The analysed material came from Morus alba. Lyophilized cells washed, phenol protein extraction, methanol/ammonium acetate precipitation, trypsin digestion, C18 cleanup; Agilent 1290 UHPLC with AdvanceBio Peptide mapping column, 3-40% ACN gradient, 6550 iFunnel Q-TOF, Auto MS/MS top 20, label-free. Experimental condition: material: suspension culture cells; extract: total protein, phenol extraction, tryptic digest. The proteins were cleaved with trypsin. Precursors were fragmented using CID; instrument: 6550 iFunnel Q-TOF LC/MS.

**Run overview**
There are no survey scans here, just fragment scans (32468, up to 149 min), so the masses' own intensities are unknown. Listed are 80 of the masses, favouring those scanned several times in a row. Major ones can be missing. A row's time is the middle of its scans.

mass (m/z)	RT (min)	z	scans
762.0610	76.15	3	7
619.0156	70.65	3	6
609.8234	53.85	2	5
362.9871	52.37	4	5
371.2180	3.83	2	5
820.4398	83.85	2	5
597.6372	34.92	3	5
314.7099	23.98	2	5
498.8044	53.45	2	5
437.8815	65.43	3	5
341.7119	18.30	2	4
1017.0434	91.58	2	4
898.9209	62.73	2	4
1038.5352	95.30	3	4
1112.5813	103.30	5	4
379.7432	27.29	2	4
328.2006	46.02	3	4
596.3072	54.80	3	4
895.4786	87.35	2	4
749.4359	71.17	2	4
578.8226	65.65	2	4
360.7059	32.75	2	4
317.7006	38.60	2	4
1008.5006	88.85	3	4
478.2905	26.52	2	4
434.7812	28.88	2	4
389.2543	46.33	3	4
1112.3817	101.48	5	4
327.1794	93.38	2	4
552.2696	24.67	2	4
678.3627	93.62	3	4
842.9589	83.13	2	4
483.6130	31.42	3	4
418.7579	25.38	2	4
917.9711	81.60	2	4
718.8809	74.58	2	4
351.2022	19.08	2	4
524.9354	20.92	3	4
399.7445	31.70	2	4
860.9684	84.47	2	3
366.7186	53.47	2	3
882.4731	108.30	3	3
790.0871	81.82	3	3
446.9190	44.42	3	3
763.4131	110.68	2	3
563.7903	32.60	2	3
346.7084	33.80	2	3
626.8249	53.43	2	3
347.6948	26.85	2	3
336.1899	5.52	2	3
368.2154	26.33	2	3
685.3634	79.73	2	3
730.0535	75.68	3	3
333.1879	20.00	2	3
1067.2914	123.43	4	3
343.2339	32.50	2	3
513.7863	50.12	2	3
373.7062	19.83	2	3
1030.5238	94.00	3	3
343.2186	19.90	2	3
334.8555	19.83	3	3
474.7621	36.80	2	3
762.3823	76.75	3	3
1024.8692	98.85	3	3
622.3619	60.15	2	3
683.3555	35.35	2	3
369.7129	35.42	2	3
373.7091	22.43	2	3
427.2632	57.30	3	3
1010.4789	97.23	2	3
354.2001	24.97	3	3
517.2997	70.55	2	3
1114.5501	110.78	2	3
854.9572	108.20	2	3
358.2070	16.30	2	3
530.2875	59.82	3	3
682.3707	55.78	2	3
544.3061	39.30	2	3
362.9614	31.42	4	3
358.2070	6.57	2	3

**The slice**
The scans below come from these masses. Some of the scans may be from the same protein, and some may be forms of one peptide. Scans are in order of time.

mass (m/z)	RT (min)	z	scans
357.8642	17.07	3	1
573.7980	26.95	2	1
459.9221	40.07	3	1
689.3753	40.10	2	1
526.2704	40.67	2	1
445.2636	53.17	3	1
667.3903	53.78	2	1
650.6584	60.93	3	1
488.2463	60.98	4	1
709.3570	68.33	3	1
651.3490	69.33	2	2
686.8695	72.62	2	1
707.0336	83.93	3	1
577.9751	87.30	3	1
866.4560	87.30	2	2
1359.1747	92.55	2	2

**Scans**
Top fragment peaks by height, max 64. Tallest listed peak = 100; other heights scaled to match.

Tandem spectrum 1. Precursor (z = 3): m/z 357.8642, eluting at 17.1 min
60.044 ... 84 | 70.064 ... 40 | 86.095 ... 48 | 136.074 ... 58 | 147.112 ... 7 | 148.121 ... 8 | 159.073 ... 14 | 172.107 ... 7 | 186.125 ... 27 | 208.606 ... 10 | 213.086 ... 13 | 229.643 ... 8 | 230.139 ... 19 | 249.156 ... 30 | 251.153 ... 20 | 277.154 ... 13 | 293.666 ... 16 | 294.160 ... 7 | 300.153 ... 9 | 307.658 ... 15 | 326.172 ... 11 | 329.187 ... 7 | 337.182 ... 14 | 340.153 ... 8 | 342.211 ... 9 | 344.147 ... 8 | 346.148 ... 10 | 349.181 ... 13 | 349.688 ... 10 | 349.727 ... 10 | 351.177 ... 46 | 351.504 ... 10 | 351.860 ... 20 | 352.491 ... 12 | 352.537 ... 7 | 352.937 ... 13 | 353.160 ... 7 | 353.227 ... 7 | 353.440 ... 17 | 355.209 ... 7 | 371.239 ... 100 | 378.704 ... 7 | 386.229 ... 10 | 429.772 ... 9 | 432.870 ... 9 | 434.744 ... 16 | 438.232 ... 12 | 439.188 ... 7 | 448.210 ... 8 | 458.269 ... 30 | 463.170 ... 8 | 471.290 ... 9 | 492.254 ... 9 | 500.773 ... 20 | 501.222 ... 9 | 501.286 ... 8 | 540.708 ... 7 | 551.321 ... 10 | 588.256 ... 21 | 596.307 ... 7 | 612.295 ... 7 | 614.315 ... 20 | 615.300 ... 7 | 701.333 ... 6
Fragment ions: [(371.239, "y3"), (186.125, "y3²⁺"), (458.269, "y4"), (229.643, "y4²⁺"), (500.773, "y9²⁺"), (501.222, "b5"), (614.315, "b6"), (307.658, "b6²⁺"), (701.333, "b7"), (351.177, "b7²⁺"), (353.227, "y3-H2O"), (492.254, "y9-NH3²⁺"), (596.307, "b6-H2O"), (351.860, "precursor-H2O³⁺"), (60.044, "imm S"), (70.064, "imm P"), (86.095, "imm L/I")]
Best match: AGKEDISPVR
Assignment confidence: 90%
Other candidates: -
From: Putative carboxylesterase 6 (L484_002486, W9RTE1, Morus notabilis)

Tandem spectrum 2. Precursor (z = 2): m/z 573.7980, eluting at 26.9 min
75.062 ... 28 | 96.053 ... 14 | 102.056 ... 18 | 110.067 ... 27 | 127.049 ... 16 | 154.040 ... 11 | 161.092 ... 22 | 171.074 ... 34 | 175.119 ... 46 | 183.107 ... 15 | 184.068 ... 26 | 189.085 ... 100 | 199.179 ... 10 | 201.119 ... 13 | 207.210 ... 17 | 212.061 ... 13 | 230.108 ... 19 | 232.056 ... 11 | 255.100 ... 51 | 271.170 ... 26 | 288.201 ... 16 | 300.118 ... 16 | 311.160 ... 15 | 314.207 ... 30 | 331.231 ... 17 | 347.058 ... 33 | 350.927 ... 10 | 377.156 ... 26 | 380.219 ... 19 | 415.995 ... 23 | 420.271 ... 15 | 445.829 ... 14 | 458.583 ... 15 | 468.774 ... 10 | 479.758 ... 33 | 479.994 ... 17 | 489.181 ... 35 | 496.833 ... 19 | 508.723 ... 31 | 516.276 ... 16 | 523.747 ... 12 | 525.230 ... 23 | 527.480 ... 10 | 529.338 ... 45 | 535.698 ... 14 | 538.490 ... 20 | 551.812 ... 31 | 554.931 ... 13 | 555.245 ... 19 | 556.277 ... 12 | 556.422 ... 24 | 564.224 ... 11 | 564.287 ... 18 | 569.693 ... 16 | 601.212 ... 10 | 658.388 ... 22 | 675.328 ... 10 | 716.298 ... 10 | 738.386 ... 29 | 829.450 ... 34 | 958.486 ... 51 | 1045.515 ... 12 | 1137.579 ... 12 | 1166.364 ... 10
Fragment ions: [(175.119, "y1"), (288.201, "y2"), (529.338, "y4"), (658.388, "y5"), (829.450, "y7"), (958.486, "y8"), (479.758, "y8²⁺"), (1045.515, "y9"), (189.085, "b2"), (489.181, "b5"), (271.170, "y2-NH3"), (171.074, "b2-H2O"), (300.118, "b3-H2O"), (601.212, "b6-NH3"), (161.092, "a2"), (102.056, "imm E")]
Best match: TSEGNELQIR
Assignment confidence: 90%
Other candidates: -
From: NAB domain-containing protein (L484_002054, W9RR86, Morus notabilis)

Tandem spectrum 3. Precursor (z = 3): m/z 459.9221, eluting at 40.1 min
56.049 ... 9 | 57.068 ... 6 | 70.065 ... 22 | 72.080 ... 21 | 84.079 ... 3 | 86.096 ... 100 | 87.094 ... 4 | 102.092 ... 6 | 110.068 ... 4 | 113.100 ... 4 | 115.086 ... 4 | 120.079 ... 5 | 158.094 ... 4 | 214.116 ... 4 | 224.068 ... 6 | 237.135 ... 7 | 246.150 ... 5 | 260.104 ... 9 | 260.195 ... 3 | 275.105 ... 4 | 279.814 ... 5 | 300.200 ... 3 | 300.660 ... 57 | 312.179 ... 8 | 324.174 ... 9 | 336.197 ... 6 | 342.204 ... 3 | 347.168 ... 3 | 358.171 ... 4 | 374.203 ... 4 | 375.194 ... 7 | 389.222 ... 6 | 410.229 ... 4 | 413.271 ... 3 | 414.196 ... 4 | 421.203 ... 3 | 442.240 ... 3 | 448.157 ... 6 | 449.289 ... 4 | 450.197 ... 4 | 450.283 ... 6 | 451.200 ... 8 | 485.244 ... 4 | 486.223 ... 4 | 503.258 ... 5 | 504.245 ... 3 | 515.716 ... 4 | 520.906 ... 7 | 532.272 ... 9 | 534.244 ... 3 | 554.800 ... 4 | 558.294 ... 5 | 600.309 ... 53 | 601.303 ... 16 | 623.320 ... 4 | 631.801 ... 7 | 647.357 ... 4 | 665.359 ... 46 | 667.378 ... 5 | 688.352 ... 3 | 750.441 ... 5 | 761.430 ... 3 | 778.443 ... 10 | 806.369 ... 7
Fragment ions: [(375.194, "y3"), (503.258, "y4"), (600.309, "y5"), (300.660, "y5²⁺"), (237.135, "b2"), (336.197, "b3"), (449.289, "b4"), (665.359, "b6"), (778.443, "b7"), (158.094, "y1-NH3"), (358.171, "y3-NH3"), (485.244, "y4-H2O"), (486.223, "y4-NH3"), (647.357, "b6-H2O"), (324.174, "b6-H2O²⁺"), (558.294, "b10-NH3²⁺"), (70.065, "imm P"), (72.080, "imm V"), (86.096, "imm L/I"), (110.068, "imm H")]
Best match: HVVITDLPQEAR
Assignment confidence: 99%
Other candidates: -
From: Putative oxidoreductase (L484_016460, W9QXT2, Morus notabilis)

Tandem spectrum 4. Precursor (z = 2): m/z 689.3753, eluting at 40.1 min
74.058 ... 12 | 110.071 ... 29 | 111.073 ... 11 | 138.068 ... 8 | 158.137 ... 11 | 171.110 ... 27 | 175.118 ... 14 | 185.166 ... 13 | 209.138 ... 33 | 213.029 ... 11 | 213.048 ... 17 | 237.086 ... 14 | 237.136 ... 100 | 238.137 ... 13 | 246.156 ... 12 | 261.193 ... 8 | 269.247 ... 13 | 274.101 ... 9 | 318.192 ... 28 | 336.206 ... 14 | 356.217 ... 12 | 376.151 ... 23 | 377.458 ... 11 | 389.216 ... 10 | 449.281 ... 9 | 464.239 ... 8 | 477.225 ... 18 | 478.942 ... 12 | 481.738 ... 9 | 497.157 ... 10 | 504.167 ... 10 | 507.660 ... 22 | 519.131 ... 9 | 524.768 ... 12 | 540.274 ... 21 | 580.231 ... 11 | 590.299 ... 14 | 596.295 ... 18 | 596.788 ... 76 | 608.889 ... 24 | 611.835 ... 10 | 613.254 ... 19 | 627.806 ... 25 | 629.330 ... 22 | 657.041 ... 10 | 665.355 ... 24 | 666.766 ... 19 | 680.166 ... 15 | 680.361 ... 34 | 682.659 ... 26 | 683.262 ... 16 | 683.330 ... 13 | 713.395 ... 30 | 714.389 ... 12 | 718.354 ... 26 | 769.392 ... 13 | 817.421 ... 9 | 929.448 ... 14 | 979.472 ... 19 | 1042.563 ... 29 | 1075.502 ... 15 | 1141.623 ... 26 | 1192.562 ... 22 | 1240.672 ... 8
The same neutral mass as scan 3, in a different charge state and at about the same time. Shared peaks include scan 3's b2, b3, b4 and b6.
Fragment ions: [(175.118, "y1"), (246.156, "y2"), (713.395, "y6"), (1042.563, "y9"), (1141.623, "y10"), (1240.672, "y11"), (237.136, "b2"), (336.206, "b3"), (449.281, "b4"), (665.355, "b6"), (611.835, "y11-H2O²⁺"), (318.192, "b3-H2O"), (209.138, "a2"), (680.361, "precursor-H2O²⁺"), (110.071, "imm H")]
Best match: HVVITDLPQEAR
Assignment confidence: 99%
Other candidates: -
From: Putative oxidoreductase (L484_016460, W9QXT2, Morus notabilis)

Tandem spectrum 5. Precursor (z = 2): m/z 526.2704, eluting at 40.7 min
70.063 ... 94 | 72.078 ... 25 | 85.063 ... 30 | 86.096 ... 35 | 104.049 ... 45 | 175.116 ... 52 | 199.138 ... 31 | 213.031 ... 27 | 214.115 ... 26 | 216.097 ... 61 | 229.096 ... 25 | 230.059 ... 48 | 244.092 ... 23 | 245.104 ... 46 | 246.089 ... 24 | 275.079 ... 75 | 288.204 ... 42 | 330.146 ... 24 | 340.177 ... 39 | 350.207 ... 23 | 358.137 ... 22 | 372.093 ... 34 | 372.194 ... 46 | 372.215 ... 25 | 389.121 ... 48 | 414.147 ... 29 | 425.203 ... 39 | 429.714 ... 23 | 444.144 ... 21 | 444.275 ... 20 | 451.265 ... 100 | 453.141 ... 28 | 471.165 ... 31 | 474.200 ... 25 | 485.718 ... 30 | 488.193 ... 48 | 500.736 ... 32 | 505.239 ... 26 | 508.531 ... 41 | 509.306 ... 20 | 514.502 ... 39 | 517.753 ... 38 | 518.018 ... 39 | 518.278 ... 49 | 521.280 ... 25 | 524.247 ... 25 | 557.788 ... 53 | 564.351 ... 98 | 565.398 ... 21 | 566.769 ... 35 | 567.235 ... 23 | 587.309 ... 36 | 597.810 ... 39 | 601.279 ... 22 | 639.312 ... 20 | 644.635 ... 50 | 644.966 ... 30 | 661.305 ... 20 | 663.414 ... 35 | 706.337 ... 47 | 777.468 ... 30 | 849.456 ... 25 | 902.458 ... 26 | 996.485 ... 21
Fragment ions: [(175.116, "y1"), (288.204, "y2"), (451.265, "y3"), (564.351, "y4"), (663.414, "y5"), (777.468, "y6"), (275.079, "b2"), (389.121, "b3"), (488.193, "b4"), (601.279, "b5"), (372.093, "b3-NH3"), (471.165, "b4-NH3"), (517.753, "precursor-NH3²⁺"), (72.078, "imm V"), (86.096, "imm L/I")]
Best match: C[Carbamidomethyl]NNVLYLR
Assignment confidence: 99%
Other candidates: -
From: Sm protein F (L484_024441, W9SLN6, Morus notabilis)

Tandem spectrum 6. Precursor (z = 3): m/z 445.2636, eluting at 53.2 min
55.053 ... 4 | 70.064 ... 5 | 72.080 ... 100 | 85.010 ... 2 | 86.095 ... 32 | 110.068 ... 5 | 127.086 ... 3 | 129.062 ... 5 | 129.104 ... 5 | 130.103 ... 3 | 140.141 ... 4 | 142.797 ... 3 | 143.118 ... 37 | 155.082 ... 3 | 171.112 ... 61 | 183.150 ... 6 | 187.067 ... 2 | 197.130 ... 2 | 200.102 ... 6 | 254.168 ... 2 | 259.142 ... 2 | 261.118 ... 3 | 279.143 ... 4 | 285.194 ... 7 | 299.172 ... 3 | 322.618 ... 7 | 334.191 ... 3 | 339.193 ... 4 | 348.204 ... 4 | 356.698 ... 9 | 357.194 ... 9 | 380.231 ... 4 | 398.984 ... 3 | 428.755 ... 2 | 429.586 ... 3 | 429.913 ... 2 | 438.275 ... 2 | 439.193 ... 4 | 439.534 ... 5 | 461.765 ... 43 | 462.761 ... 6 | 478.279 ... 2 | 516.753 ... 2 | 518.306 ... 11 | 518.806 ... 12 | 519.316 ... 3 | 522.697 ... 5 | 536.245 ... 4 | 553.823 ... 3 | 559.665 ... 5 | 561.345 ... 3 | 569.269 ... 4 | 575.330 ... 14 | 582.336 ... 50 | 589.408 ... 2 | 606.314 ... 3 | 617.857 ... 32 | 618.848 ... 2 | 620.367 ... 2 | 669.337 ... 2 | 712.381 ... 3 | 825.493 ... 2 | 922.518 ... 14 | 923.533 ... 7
Fragment ions: [(478.279, "y4"), (575.330, "y5"), (712.381, "y6"), (356.698, "y6²⁺"), (922.518, "y8"), (461.765, "y8²⁺"), (518.306, "y9²⁺"), (553.823, "y10²⁺"), (582.336, "y11²⁺"), (617.857, "y12²⁺"), (171.112, "b2"), (299.172, "b4"), (380.231, "b8²⁺"), (428.755, "b9²⁺"), (143.118, "a2"), (127.086, "int PG-CO"), (155.082, "int PG"), (200.102, "int AGA"), (348.204, "int PIH"), (70.064, "imm P"), (72.080, "imm V"), (86.095, "imm L/I"), (518.806, "y9²⁺ iso1")]
Best match: VAGAIPIHPGFVR
Assignment confidence: 99%
Other candidates: -
From: Putative carboxylesterase 6 (L484_002486, W9RTE1, Morus notabilis)

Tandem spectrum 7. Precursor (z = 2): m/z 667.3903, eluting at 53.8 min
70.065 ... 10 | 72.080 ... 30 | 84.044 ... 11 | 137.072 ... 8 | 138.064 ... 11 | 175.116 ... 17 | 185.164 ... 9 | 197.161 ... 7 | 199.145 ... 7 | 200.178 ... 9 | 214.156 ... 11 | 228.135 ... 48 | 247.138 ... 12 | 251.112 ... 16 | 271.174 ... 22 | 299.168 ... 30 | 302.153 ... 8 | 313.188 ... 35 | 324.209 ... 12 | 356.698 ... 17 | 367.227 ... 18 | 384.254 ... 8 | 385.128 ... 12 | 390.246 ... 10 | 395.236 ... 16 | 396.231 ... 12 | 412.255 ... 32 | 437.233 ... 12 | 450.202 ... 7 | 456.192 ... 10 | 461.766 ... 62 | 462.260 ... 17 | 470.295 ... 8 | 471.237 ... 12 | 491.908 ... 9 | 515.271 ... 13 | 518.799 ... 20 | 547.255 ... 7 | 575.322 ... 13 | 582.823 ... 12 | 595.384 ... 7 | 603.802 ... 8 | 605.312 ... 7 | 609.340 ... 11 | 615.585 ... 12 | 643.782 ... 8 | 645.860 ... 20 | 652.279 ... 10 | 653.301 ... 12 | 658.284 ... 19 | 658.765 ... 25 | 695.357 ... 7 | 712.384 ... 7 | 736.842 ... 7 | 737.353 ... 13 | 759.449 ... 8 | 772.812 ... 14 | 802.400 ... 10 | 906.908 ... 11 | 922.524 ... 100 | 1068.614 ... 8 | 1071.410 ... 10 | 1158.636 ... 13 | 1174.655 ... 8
Same neutral mass as scan 6, at another charge. Recurring here: scan 6's b4, y5, y6, y6²⁺, y8 and y8²⁺.
Fragment ions: [(175.116, "y1"), (575.322, "y5"), (712.384, "y6"), (356.698, "y6²⁺"), (922.524, "y8"), (461.766, "y8²⁺"), (228.135, "b3"), (299.168, "b4"), (412.255, "b5"), (759.449, "b8"), (695.357, "y6-NH3"), (609.340, "y12-NH3²⁺"), (271.174, "a4"), (313.188, "int AGAI"), (70.065, "imm P"), (72.080, "imm V")]
Best match: VAGAIPIHPGFVR
Assignment confidence: 99%
Other candidates: -
From: Putative carboxylesterase 6 (L484_002486, W9RTE1, Morus notabilis)

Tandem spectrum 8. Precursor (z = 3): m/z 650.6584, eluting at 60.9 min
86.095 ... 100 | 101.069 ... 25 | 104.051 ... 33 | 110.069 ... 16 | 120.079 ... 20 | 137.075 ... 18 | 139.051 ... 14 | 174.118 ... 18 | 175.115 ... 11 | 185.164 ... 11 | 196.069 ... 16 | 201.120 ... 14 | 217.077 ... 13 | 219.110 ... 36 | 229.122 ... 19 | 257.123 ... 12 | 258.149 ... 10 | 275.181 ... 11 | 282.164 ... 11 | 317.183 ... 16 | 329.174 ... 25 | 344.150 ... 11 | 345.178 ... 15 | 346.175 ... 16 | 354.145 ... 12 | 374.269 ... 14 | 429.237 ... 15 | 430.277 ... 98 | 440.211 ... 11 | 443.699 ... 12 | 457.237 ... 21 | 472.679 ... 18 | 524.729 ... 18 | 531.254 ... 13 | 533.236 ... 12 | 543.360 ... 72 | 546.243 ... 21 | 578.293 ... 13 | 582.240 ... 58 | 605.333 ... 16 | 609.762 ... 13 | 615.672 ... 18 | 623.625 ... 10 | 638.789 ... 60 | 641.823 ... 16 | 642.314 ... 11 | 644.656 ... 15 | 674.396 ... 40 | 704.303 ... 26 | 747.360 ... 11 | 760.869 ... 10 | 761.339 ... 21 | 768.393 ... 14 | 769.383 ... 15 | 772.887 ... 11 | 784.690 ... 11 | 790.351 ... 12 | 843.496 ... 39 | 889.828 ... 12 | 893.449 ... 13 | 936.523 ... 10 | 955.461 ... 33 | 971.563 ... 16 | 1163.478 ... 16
Fragment ions: [(430.277, "y4"), (543.360, "y5"), (674.396, "y6"), (219.110, "b2"), (524.729, "b8²⁺"), (1163.478, "b9"), (582.240, "b9²⁺"), (638.789, "b10²⁺"), (704.303, "b11²⁺"), (893.449, "y15-NH3²⁺"), (644.656, "precursor-H2O³⁺"), (86.095, "imm L/I"), (104.051, "imm M"), (110.069, "imm H"), (120.079, "imm F")]
Best match: FAHRDEEYDLMLGVVR
Assignment confidence: 90%
Other candidates: -
From: Gamma carbonic anhydrase 1 (L484_026755, W9SCY1, Morus notabilis)

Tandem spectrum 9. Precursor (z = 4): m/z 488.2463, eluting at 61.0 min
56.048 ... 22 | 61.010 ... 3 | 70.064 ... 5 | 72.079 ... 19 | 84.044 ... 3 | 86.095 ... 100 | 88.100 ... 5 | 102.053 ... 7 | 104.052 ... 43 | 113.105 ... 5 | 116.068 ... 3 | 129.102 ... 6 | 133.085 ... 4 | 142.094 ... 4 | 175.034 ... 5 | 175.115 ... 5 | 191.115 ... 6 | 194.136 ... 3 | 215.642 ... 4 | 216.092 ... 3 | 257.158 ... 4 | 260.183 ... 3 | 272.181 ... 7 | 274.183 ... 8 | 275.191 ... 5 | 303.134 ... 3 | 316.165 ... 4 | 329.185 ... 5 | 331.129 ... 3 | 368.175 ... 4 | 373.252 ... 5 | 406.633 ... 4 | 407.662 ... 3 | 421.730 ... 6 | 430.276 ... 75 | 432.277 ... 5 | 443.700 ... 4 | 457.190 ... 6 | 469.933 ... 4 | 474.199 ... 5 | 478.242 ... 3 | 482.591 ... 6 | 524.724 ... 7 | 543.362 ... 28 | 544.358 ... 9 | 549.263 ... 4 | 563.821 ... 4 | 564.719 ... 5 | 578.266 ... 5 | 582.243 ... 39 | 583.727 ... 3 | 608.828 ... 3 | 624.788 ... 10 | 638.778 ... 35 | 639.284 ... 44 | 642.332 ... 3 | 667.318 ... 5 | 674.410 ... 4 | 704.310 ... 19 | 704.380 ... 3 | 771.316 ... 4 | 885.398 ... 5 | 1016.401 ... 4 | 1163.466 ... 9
The same neutral mass as scan 8, at another charge and at about the same time. Recurring here: scan 8's b8²⁺, b9, b9²⁺, b10²⁺, b11²⁺, y4, y5 and y6.
Fragment ions: [(175.115, "y1"), (274.183, "y2"), (373.252, "y3"), (430.276, "y4"), (215.642, "y4²⁺"), (543.362, "y5"), (272.181, "y5²⁺"), (674.410, "y6"), (885.398, "b7"), (524.724, "b8²⁺"), (1163.466, "b9"), (582.243, "b9²⁺"), (638.778, "b10²⁺"), (704.310, "b11²⁺"), (257.158, "y2-NH3"), (329.185, "y6-NH3²⁺"), (191.115, "a2"), (72.079, "imm V"), (84.044, "imm E-H2O"), (86.095, "imm L/I"), (102.053, "imm E"), (104.052, "imm M"), (639.284, "b10²⁺ iso1")]
Best match: FAHRDEEYDLMLGVVR
Assignment confidence: 99%
Other candidates: -
From: Gamma carbonic anhydrase 1 (L484_026755, W9SCY1, Morus notabilis)

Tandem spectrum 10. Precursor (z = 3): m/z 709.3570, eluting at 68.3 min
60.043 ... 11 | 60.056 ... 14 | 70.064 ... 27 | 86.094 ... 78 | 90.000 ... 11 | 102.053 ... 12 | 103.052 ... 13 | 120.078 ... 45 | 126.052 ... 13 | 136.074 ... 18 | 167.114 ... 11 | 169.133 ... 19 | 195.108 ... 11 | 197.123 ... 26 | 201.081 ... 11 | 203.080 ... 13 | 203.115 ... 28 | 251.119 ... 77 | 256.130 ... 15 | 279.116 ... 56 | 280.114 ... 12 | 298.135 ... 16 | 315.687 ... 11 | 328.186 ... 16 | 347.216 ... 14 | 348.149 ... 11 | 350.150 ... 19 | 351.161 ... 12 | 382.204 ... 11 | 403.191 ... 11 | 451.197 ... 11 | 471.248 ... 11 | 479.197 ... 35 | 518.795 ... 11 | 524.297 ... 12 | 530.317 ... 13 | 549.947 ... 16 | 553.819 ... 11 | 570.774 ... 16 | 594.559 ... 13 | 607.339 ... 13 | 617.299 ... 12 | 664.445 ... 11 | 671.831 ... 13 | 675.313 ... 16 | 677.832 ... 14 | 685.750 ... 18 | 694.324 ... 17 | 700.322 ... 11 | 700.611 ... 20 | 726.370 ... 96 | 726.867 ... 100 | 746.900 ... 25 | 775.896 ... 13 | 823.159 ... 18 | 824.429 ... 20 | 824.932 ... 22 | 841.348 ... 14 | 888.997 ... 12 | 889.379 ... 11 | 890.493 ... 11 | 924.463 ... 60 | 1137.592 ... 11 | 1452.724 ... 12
Fragment ions: [(315.687, "y6²⁺"), (890.493, "y8"), (677.832, "y12²⁺"), (726.370, "y13²⁺"), (775.896, "y14²⁺"), (824.429, "y15²⁺"), (924.463, "y17²⁺"), (279.116, "b2"), (350.150, "b3"), (479.197, "b4"), (675.313, "b6"), (251.119, "a2"), (451.197, "a4"), (70.064, "imm P"), (86.094, "imm L/I"), (120.078, "imm F"), (726.867, "y13²⁺ iso1"), (824.932, "y15²⁺ iso1")]
Best match: FMAEPVPPHDDFIEGVAVR
Assignment confidence: 90%
Other candidates: -
From: Putative carboxylesterase 6 (L484_002486, W9RTE1, Morus notabilis)

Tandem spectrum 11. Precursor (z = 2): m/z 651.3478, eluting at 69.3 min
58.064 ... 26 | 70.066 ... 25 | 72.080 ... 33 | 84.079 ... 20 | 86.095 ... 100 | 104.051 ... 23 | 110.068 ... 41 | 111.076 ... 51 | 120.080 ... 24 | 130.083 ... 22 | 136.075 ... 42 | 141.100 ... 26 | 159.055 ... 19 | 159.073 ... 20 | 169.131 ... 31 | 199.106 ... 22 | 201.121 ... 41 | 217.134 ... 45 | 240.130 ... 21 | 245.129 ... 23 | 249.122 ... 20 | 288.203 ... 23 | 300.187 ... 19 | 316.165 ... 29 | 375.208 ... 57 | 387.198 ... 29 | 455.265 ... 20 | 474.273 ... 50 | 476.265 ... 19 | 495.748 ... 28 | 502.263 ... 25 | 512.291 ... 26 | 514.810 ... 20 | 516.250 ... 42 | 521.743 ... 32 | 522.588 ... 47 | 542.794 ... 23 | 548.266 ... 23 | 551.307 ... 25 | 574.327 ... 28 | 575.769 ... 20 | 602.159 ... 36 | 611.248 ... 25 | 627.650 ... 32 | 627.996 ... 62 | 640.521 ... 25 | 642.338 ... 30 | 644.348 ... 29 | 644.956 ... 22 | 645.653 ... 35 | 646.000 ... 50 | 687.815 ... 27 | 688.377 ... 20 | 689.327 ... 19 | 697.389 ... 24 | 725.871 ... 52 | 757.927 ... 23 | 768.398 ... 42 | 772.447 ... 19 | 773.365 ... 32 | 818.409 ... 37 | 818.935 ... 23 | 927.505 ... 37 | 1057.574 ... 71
Fragment ions: [(375.208, "y3"), (474.273, "y4"), (772.447, "y7"), (1057.574, "y10"), (245.129, "b2"), (927.505, "b9"), (217.134, "a2"), (642.338, "precursor-H2O²⁺"), (70.066, "imm P"), (72.080, "imm V"), (86.095, "imm L/I"), (104.051, "imm M")]
Best match: LMGDLGQIVPMK
Assignment confidence: 90%
Other candidates: -
From: NAD-dependent epimerase/dehydratase domain-containing protein (L484_015891, W9QPC5, Morus notabilis)

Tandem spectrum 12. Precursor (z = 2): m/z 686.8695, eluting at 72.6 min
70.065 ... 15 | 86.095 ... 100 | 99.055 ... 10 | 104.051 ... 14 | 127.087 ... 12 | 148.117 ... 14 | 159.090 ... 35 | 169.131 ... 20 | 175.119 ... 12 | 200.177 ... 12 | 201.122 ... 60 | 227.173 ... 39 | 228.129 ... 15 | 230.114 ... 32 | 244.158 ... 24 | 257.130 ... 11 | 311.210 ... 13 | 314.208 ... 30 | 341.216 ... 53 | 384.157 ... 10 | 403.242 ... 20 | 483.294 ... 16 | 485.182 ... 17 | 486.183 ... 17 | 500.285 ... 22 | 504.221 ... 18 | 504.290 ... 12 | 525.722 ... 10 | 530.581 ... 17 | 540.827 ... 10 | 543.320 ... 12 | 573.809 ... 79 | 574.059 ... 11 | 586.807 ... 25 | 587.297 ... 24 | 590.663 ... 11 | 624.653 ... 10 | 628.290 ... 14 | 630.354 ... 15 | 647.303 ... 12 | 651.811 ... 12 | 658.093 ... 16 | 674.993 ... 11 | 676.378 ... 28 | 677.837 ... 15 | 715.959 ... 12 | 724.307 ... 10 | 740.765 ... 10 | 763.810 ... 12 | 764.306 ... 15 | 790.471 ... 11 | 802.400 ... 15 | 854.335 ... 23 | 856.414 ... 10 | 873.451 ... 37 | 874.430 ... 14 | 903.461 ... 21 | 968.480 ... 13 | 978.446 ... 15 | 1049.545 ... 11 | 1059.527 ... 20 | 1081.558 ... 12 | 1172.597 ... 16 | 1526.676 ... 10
Fragment ions: [(341.216, "y3"), (802.400, "y7"), (873.451, "y8"), (1059.527, "y9"), (1172.597, "y10"), (586.807, "y10²⁺"), (201.122, "b2"), (314.208, "b3"), (500.285, "b4"), (903.461, "b8"), (856.414, "y8-NH3"), (70.065, "imm P"), (86.095, "imm L/I"), (159.090, "imm W")]
Best match: SILWAANFEPPK
Assignment confidence: 99%
Other candidates: -
From: Putative oxidoreductase (L484_016460, W9QXT2, Morus notabilis)

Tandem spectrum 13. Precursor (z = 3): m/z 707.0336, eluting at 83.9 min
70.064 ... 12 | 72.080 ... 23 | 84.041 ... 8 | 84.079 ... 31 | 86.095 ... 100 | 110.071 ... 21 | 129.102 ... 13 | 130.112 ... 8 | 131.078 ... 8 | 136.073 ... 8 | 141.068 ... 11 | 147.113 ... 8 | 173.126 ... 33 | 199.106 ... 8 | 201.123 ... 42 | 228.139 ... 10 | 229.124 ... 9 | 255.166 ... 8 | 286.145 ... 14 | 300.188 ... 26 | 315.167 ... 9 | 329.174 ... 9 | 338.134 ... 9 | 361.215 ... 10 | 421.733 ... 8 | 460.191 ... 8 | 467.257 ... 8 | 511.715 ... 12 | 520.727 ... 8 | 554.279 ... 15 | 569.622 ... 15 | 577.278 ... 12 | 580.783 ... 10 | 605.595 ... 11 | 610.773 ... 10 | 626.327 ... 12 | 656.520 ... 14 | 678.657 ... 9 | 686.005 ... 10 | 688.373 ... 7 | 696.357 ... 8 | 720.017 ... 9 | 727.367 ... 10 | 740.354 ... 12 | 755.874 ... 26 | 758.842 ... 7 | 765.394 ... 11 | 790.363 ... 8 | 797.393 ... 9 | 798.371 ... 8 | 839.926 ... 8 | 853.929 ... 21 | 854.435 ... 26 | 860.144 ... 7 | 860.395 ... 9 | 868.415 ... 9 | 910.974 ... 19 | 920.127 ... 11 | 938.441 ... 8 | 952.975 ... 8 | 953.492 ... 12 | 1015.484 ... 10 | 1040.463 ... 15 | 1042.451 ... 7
Fragment ions: [(554.279, "y4"), (740.354, "y5"), (868.415, "y7"), (1040.463, "y9"), (520.727, "y9²⁺"), (577.278, "y10²⁺"), (626.327, "b13²⁺"), (70.064, "imm P"), (72.080, "imm V"), (86.095, "imm L/I"), (136.073, "imm Y")]
Best match: VKPDLDGLGALGDAGWYCIR
Assignment confidence: 55%
Other candidates: something else [45%]
From: Putative oxidoreductase (L484_016460, W9QXT2, Morus notabilis), if the peptide is right

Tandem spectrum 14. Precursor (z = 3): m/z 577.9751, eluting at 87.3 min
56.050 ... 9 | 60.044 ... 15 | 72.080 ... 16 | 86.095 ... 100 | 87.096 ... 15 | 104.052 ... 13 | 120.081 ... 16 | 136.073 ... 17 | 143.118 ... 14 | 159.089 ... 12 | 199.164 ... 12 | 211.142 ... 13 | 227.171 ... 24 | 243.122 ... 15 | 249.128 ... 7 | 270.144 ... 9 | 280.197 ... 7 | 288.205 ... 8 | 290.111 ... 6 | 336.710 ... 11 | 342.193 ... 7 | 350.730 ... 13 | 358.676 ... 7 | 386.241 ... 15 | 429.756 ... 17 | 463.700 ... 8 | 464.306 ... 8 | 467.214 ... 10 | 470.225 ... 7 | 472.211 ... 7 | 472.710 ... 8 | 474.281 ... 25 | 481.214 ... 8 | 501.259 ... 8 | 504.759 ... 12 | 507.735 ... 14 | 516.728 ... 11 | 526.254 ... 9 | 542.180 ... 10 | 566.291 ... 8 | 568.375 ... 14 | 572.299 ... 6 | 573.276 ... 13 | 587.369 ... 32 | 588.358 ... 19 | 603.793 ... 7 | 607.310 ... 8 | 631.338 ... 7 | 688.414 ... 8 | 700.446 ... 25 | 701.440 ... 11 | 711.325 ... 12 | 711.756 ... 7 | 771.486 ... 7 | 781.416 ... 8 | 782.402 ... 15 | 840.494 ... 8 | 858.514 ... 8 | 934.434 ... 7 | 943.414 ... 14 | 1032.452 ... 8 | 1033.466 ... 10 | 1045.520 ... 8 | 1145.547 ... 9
Fragment ions: [(288.205, "y2"), (474.281, "y3"), (587.369, "y4"), (700.446, "y5"), (350.730, "y5²⁺"), (771.486, "y6"), (386.241, "y6²⁺"), (858.514, "y7"), (429.756, "y7²⁺"), (211.142, "b2"), (711.325, "b8"), (1032.452, "b11"), (1145.547, "b12"), (840.494, "y7-H2O"), (943.414, "b10-H2O"), (572.299, "precursor-NH3³⁺"), (60.044, "imm S"), (86.095, "imm L/I"), (136.073, "imm Y"), (159.089, "imm W")]
Best match: LPAAADDGYSALLWLR
Assignment confidence: 99%
Other candidates: -
From: Putative carboxylesterase 6 (L484_002486, W9RTE1, Morus notabilis)

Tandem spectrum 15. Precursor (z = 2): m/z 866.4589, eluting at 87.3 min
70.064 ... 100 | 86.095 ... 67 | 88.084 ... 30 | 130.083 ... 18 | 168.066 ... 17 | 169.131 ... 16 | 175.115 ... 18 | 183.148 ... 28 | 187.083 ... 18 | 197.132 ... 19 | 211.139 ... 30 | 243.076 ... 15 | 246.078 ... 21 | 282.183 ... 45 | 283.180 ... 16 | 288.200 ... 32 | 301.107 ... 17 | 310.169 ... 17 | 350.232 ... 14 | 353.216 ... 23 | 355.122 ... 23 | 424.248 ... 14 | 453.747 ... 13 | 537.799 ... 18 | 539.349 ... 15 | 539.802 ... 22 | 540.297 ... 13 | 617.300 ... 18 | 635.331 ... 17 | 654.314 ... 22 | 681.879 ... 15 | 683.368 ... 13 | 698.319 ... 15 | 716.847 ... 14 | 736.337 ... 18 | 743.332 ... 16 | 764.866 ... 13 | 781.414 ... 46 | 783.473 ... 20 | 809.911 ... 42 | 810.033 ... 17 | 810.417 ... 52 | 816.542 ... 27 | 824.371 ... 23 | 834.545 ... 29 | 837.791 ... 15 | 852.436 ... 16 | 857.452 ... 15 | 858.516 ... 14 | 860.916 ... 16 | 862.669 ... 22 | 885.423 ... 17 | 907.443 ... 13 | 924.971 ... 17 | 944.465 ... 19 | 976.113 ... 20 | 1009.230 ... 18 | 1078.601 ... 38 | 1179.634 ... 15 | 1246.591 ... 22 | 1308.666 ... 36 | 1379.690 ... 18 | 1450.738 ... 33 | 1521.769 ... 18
Fragment ions: [(288.200, "y2"), (858.516, "y7"), (1078.601, "y9"), (539.802, "y9²⁺"), (1308.666, "y11"), (1379.690, "y12"), (1450.738, "y13"), (1521.769, "y14"), (809.911, "y15²⁺"), (282.183, "b3"), (353.216, "b4"), (424.248, "b5"), (654.314, "b7"), (183.148, "a2"), (857.452, "precursor-H2O²⁺"), (70.064, "imm P"), (86.095, "imm L/I"), (810.417, "y15²⁺ iso1")]
Best match: LPAAADDGYSALLWLR
Assignment confidence: 99%
Other candidates: -
From: Putative carboxylesterase 6 (L484_002486, W9RTE1, Morus notabilis)

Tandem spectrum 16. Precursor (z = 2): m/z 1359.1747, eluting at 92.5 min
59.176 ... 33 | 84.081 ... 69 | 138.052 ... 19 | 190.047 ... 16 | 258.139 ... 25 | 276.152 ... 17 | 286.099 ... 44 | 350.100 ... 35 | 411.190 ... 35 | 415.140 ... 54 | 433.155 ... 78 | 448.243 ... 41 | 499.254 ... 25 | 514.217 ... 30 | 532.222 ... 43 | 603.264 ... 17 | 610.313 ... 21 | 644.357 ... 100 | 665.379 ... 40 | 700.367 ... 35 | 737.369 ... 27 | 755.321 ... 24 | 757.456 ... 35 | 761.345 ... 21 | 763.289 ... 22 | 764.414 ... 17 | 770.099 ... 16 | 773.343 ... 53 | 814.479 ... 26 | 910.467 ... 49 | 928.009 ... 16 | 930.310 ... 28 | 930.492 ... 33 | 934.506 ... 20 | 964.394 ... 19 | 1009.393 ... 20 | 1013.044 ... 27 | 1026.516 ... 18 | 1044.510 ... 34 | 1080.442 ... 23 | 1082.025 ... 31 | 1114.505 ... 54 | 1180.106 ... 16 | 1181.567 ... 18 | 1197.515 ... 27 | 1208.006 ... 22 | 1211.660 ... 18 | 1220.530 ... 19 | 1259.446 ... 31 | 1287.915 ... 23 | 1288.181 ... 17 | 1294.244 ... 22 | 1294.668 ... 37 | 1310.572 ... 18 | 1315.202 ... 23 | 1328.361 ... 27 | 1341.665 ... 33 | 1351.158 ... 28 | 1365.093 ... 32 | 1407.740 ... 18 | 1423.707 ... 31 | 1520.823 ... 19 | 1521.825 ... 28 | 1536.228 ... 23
Fragment ions: [(644.357, "y6"), (757.456, "y7"), (814.479, "y8"), (1044.510, "y10"), (1181.567, "y11"), (1294.668, "y12"), (1407.740, "y13"), (1520.823, "y14"), (1197.515, "b11"), (1310.572, "b12"), (1026.516, "y10-H2O"), (84.081, "imm K-NH3"), (1521.825, "y14 iso1")]
Best match: [Acetyl]-STSELAC[Carbamidomethyl]TYAALILHDDGIPITADK
Assignment confidence: 90%
Other candidates: -
From: 60S acidic ribosomal protein P1-1 (L484_003256, W9RA28, Morus notabilis)

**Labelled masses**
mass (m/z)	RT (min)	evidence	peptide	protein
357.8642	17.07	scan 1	AGKEDISPVR	Putative carboxylesterase 6 (W9RTE1)
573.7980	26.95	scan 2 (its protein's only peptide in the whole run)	TSEGNELQIR	NAB domain-containing protein (W9RR86) (rests on one peptide)
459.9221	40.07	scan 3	HVVITDLPQEAR	Putative oxidoreductase (W9QXT2)
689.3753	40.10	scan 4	HVVITDLPQEAR	Putative oxidoreductase (W9QXT2)
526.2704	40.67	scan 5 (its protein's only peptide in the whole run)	C[Carbamidomethyl]NNVLYLR	Sm protein F (W9SLN6) (rests on one peptide)
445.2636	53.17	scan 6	VAGAIPIHPGFVR	Putative carboxylesterase 6 (W9RTE1)
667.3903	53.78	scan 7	VAGAIPIHPGFVR	Putative carboxylesterase 6 (W9RTE1)
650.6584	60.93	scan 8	FAHRDEEYDLMLGVVR	Gamma carbonic anhydrase 1 (W9SCY1)
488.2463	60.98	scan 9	FAHRDEEYDLMLGVVR	Gamma carbonic anhydrase 1 (W9SCY1)
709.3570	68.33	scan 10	FMAEPVPPHDDFIEGVAVR	Putative carboxylesterase 6 (W9RTE1)
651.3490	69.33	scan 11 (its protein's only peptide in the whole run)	LMGDLGQIVPMK	NAD-dependent epimerase/dehydratase domain-containing protein (W9QPC5) (rests on one peptide)
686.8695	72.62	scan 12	SILWAANFEPPK	Putative oxidoreductase (W9QXT2)
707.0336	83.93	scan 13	VKPDLDGLGALGDAGWYCIR (uncertain)	Putative oxidoreductase (W9QXT2), if the peptide is right
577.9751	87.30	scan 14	LPAAADDGYSALLWLR	Putative carboxylesterase 6 (W9RTE1)
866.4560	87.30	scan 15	LPAAADDGYSALLWLR	Putative carboxylesterase 6 (W9RTE1)
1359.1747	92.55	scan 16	[Acetyl]-STSELAC[Carbamidomethyl]TYAALILHDDGIPITADK	60S acidic ribosomal protein P1-1 (W9RA28)

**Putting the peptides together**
- Scans 1, 6, 7, 10, 14 and 15: 4 peptides of Putative carboxylesterase 6 (L484_002486, W9RTE1, Morus notabilis). These scans cover residues 35-53, 130-145 and 183-205 of its 334 residues.
- Scans 3, 4 and 12: 2 peptides of Putative oxidoreductase (L484_016460, W9QXT2, Morus notabilis). These scans cover residues 195-206 and 298-309 of its 360 residues. Scan 13 may belong here too.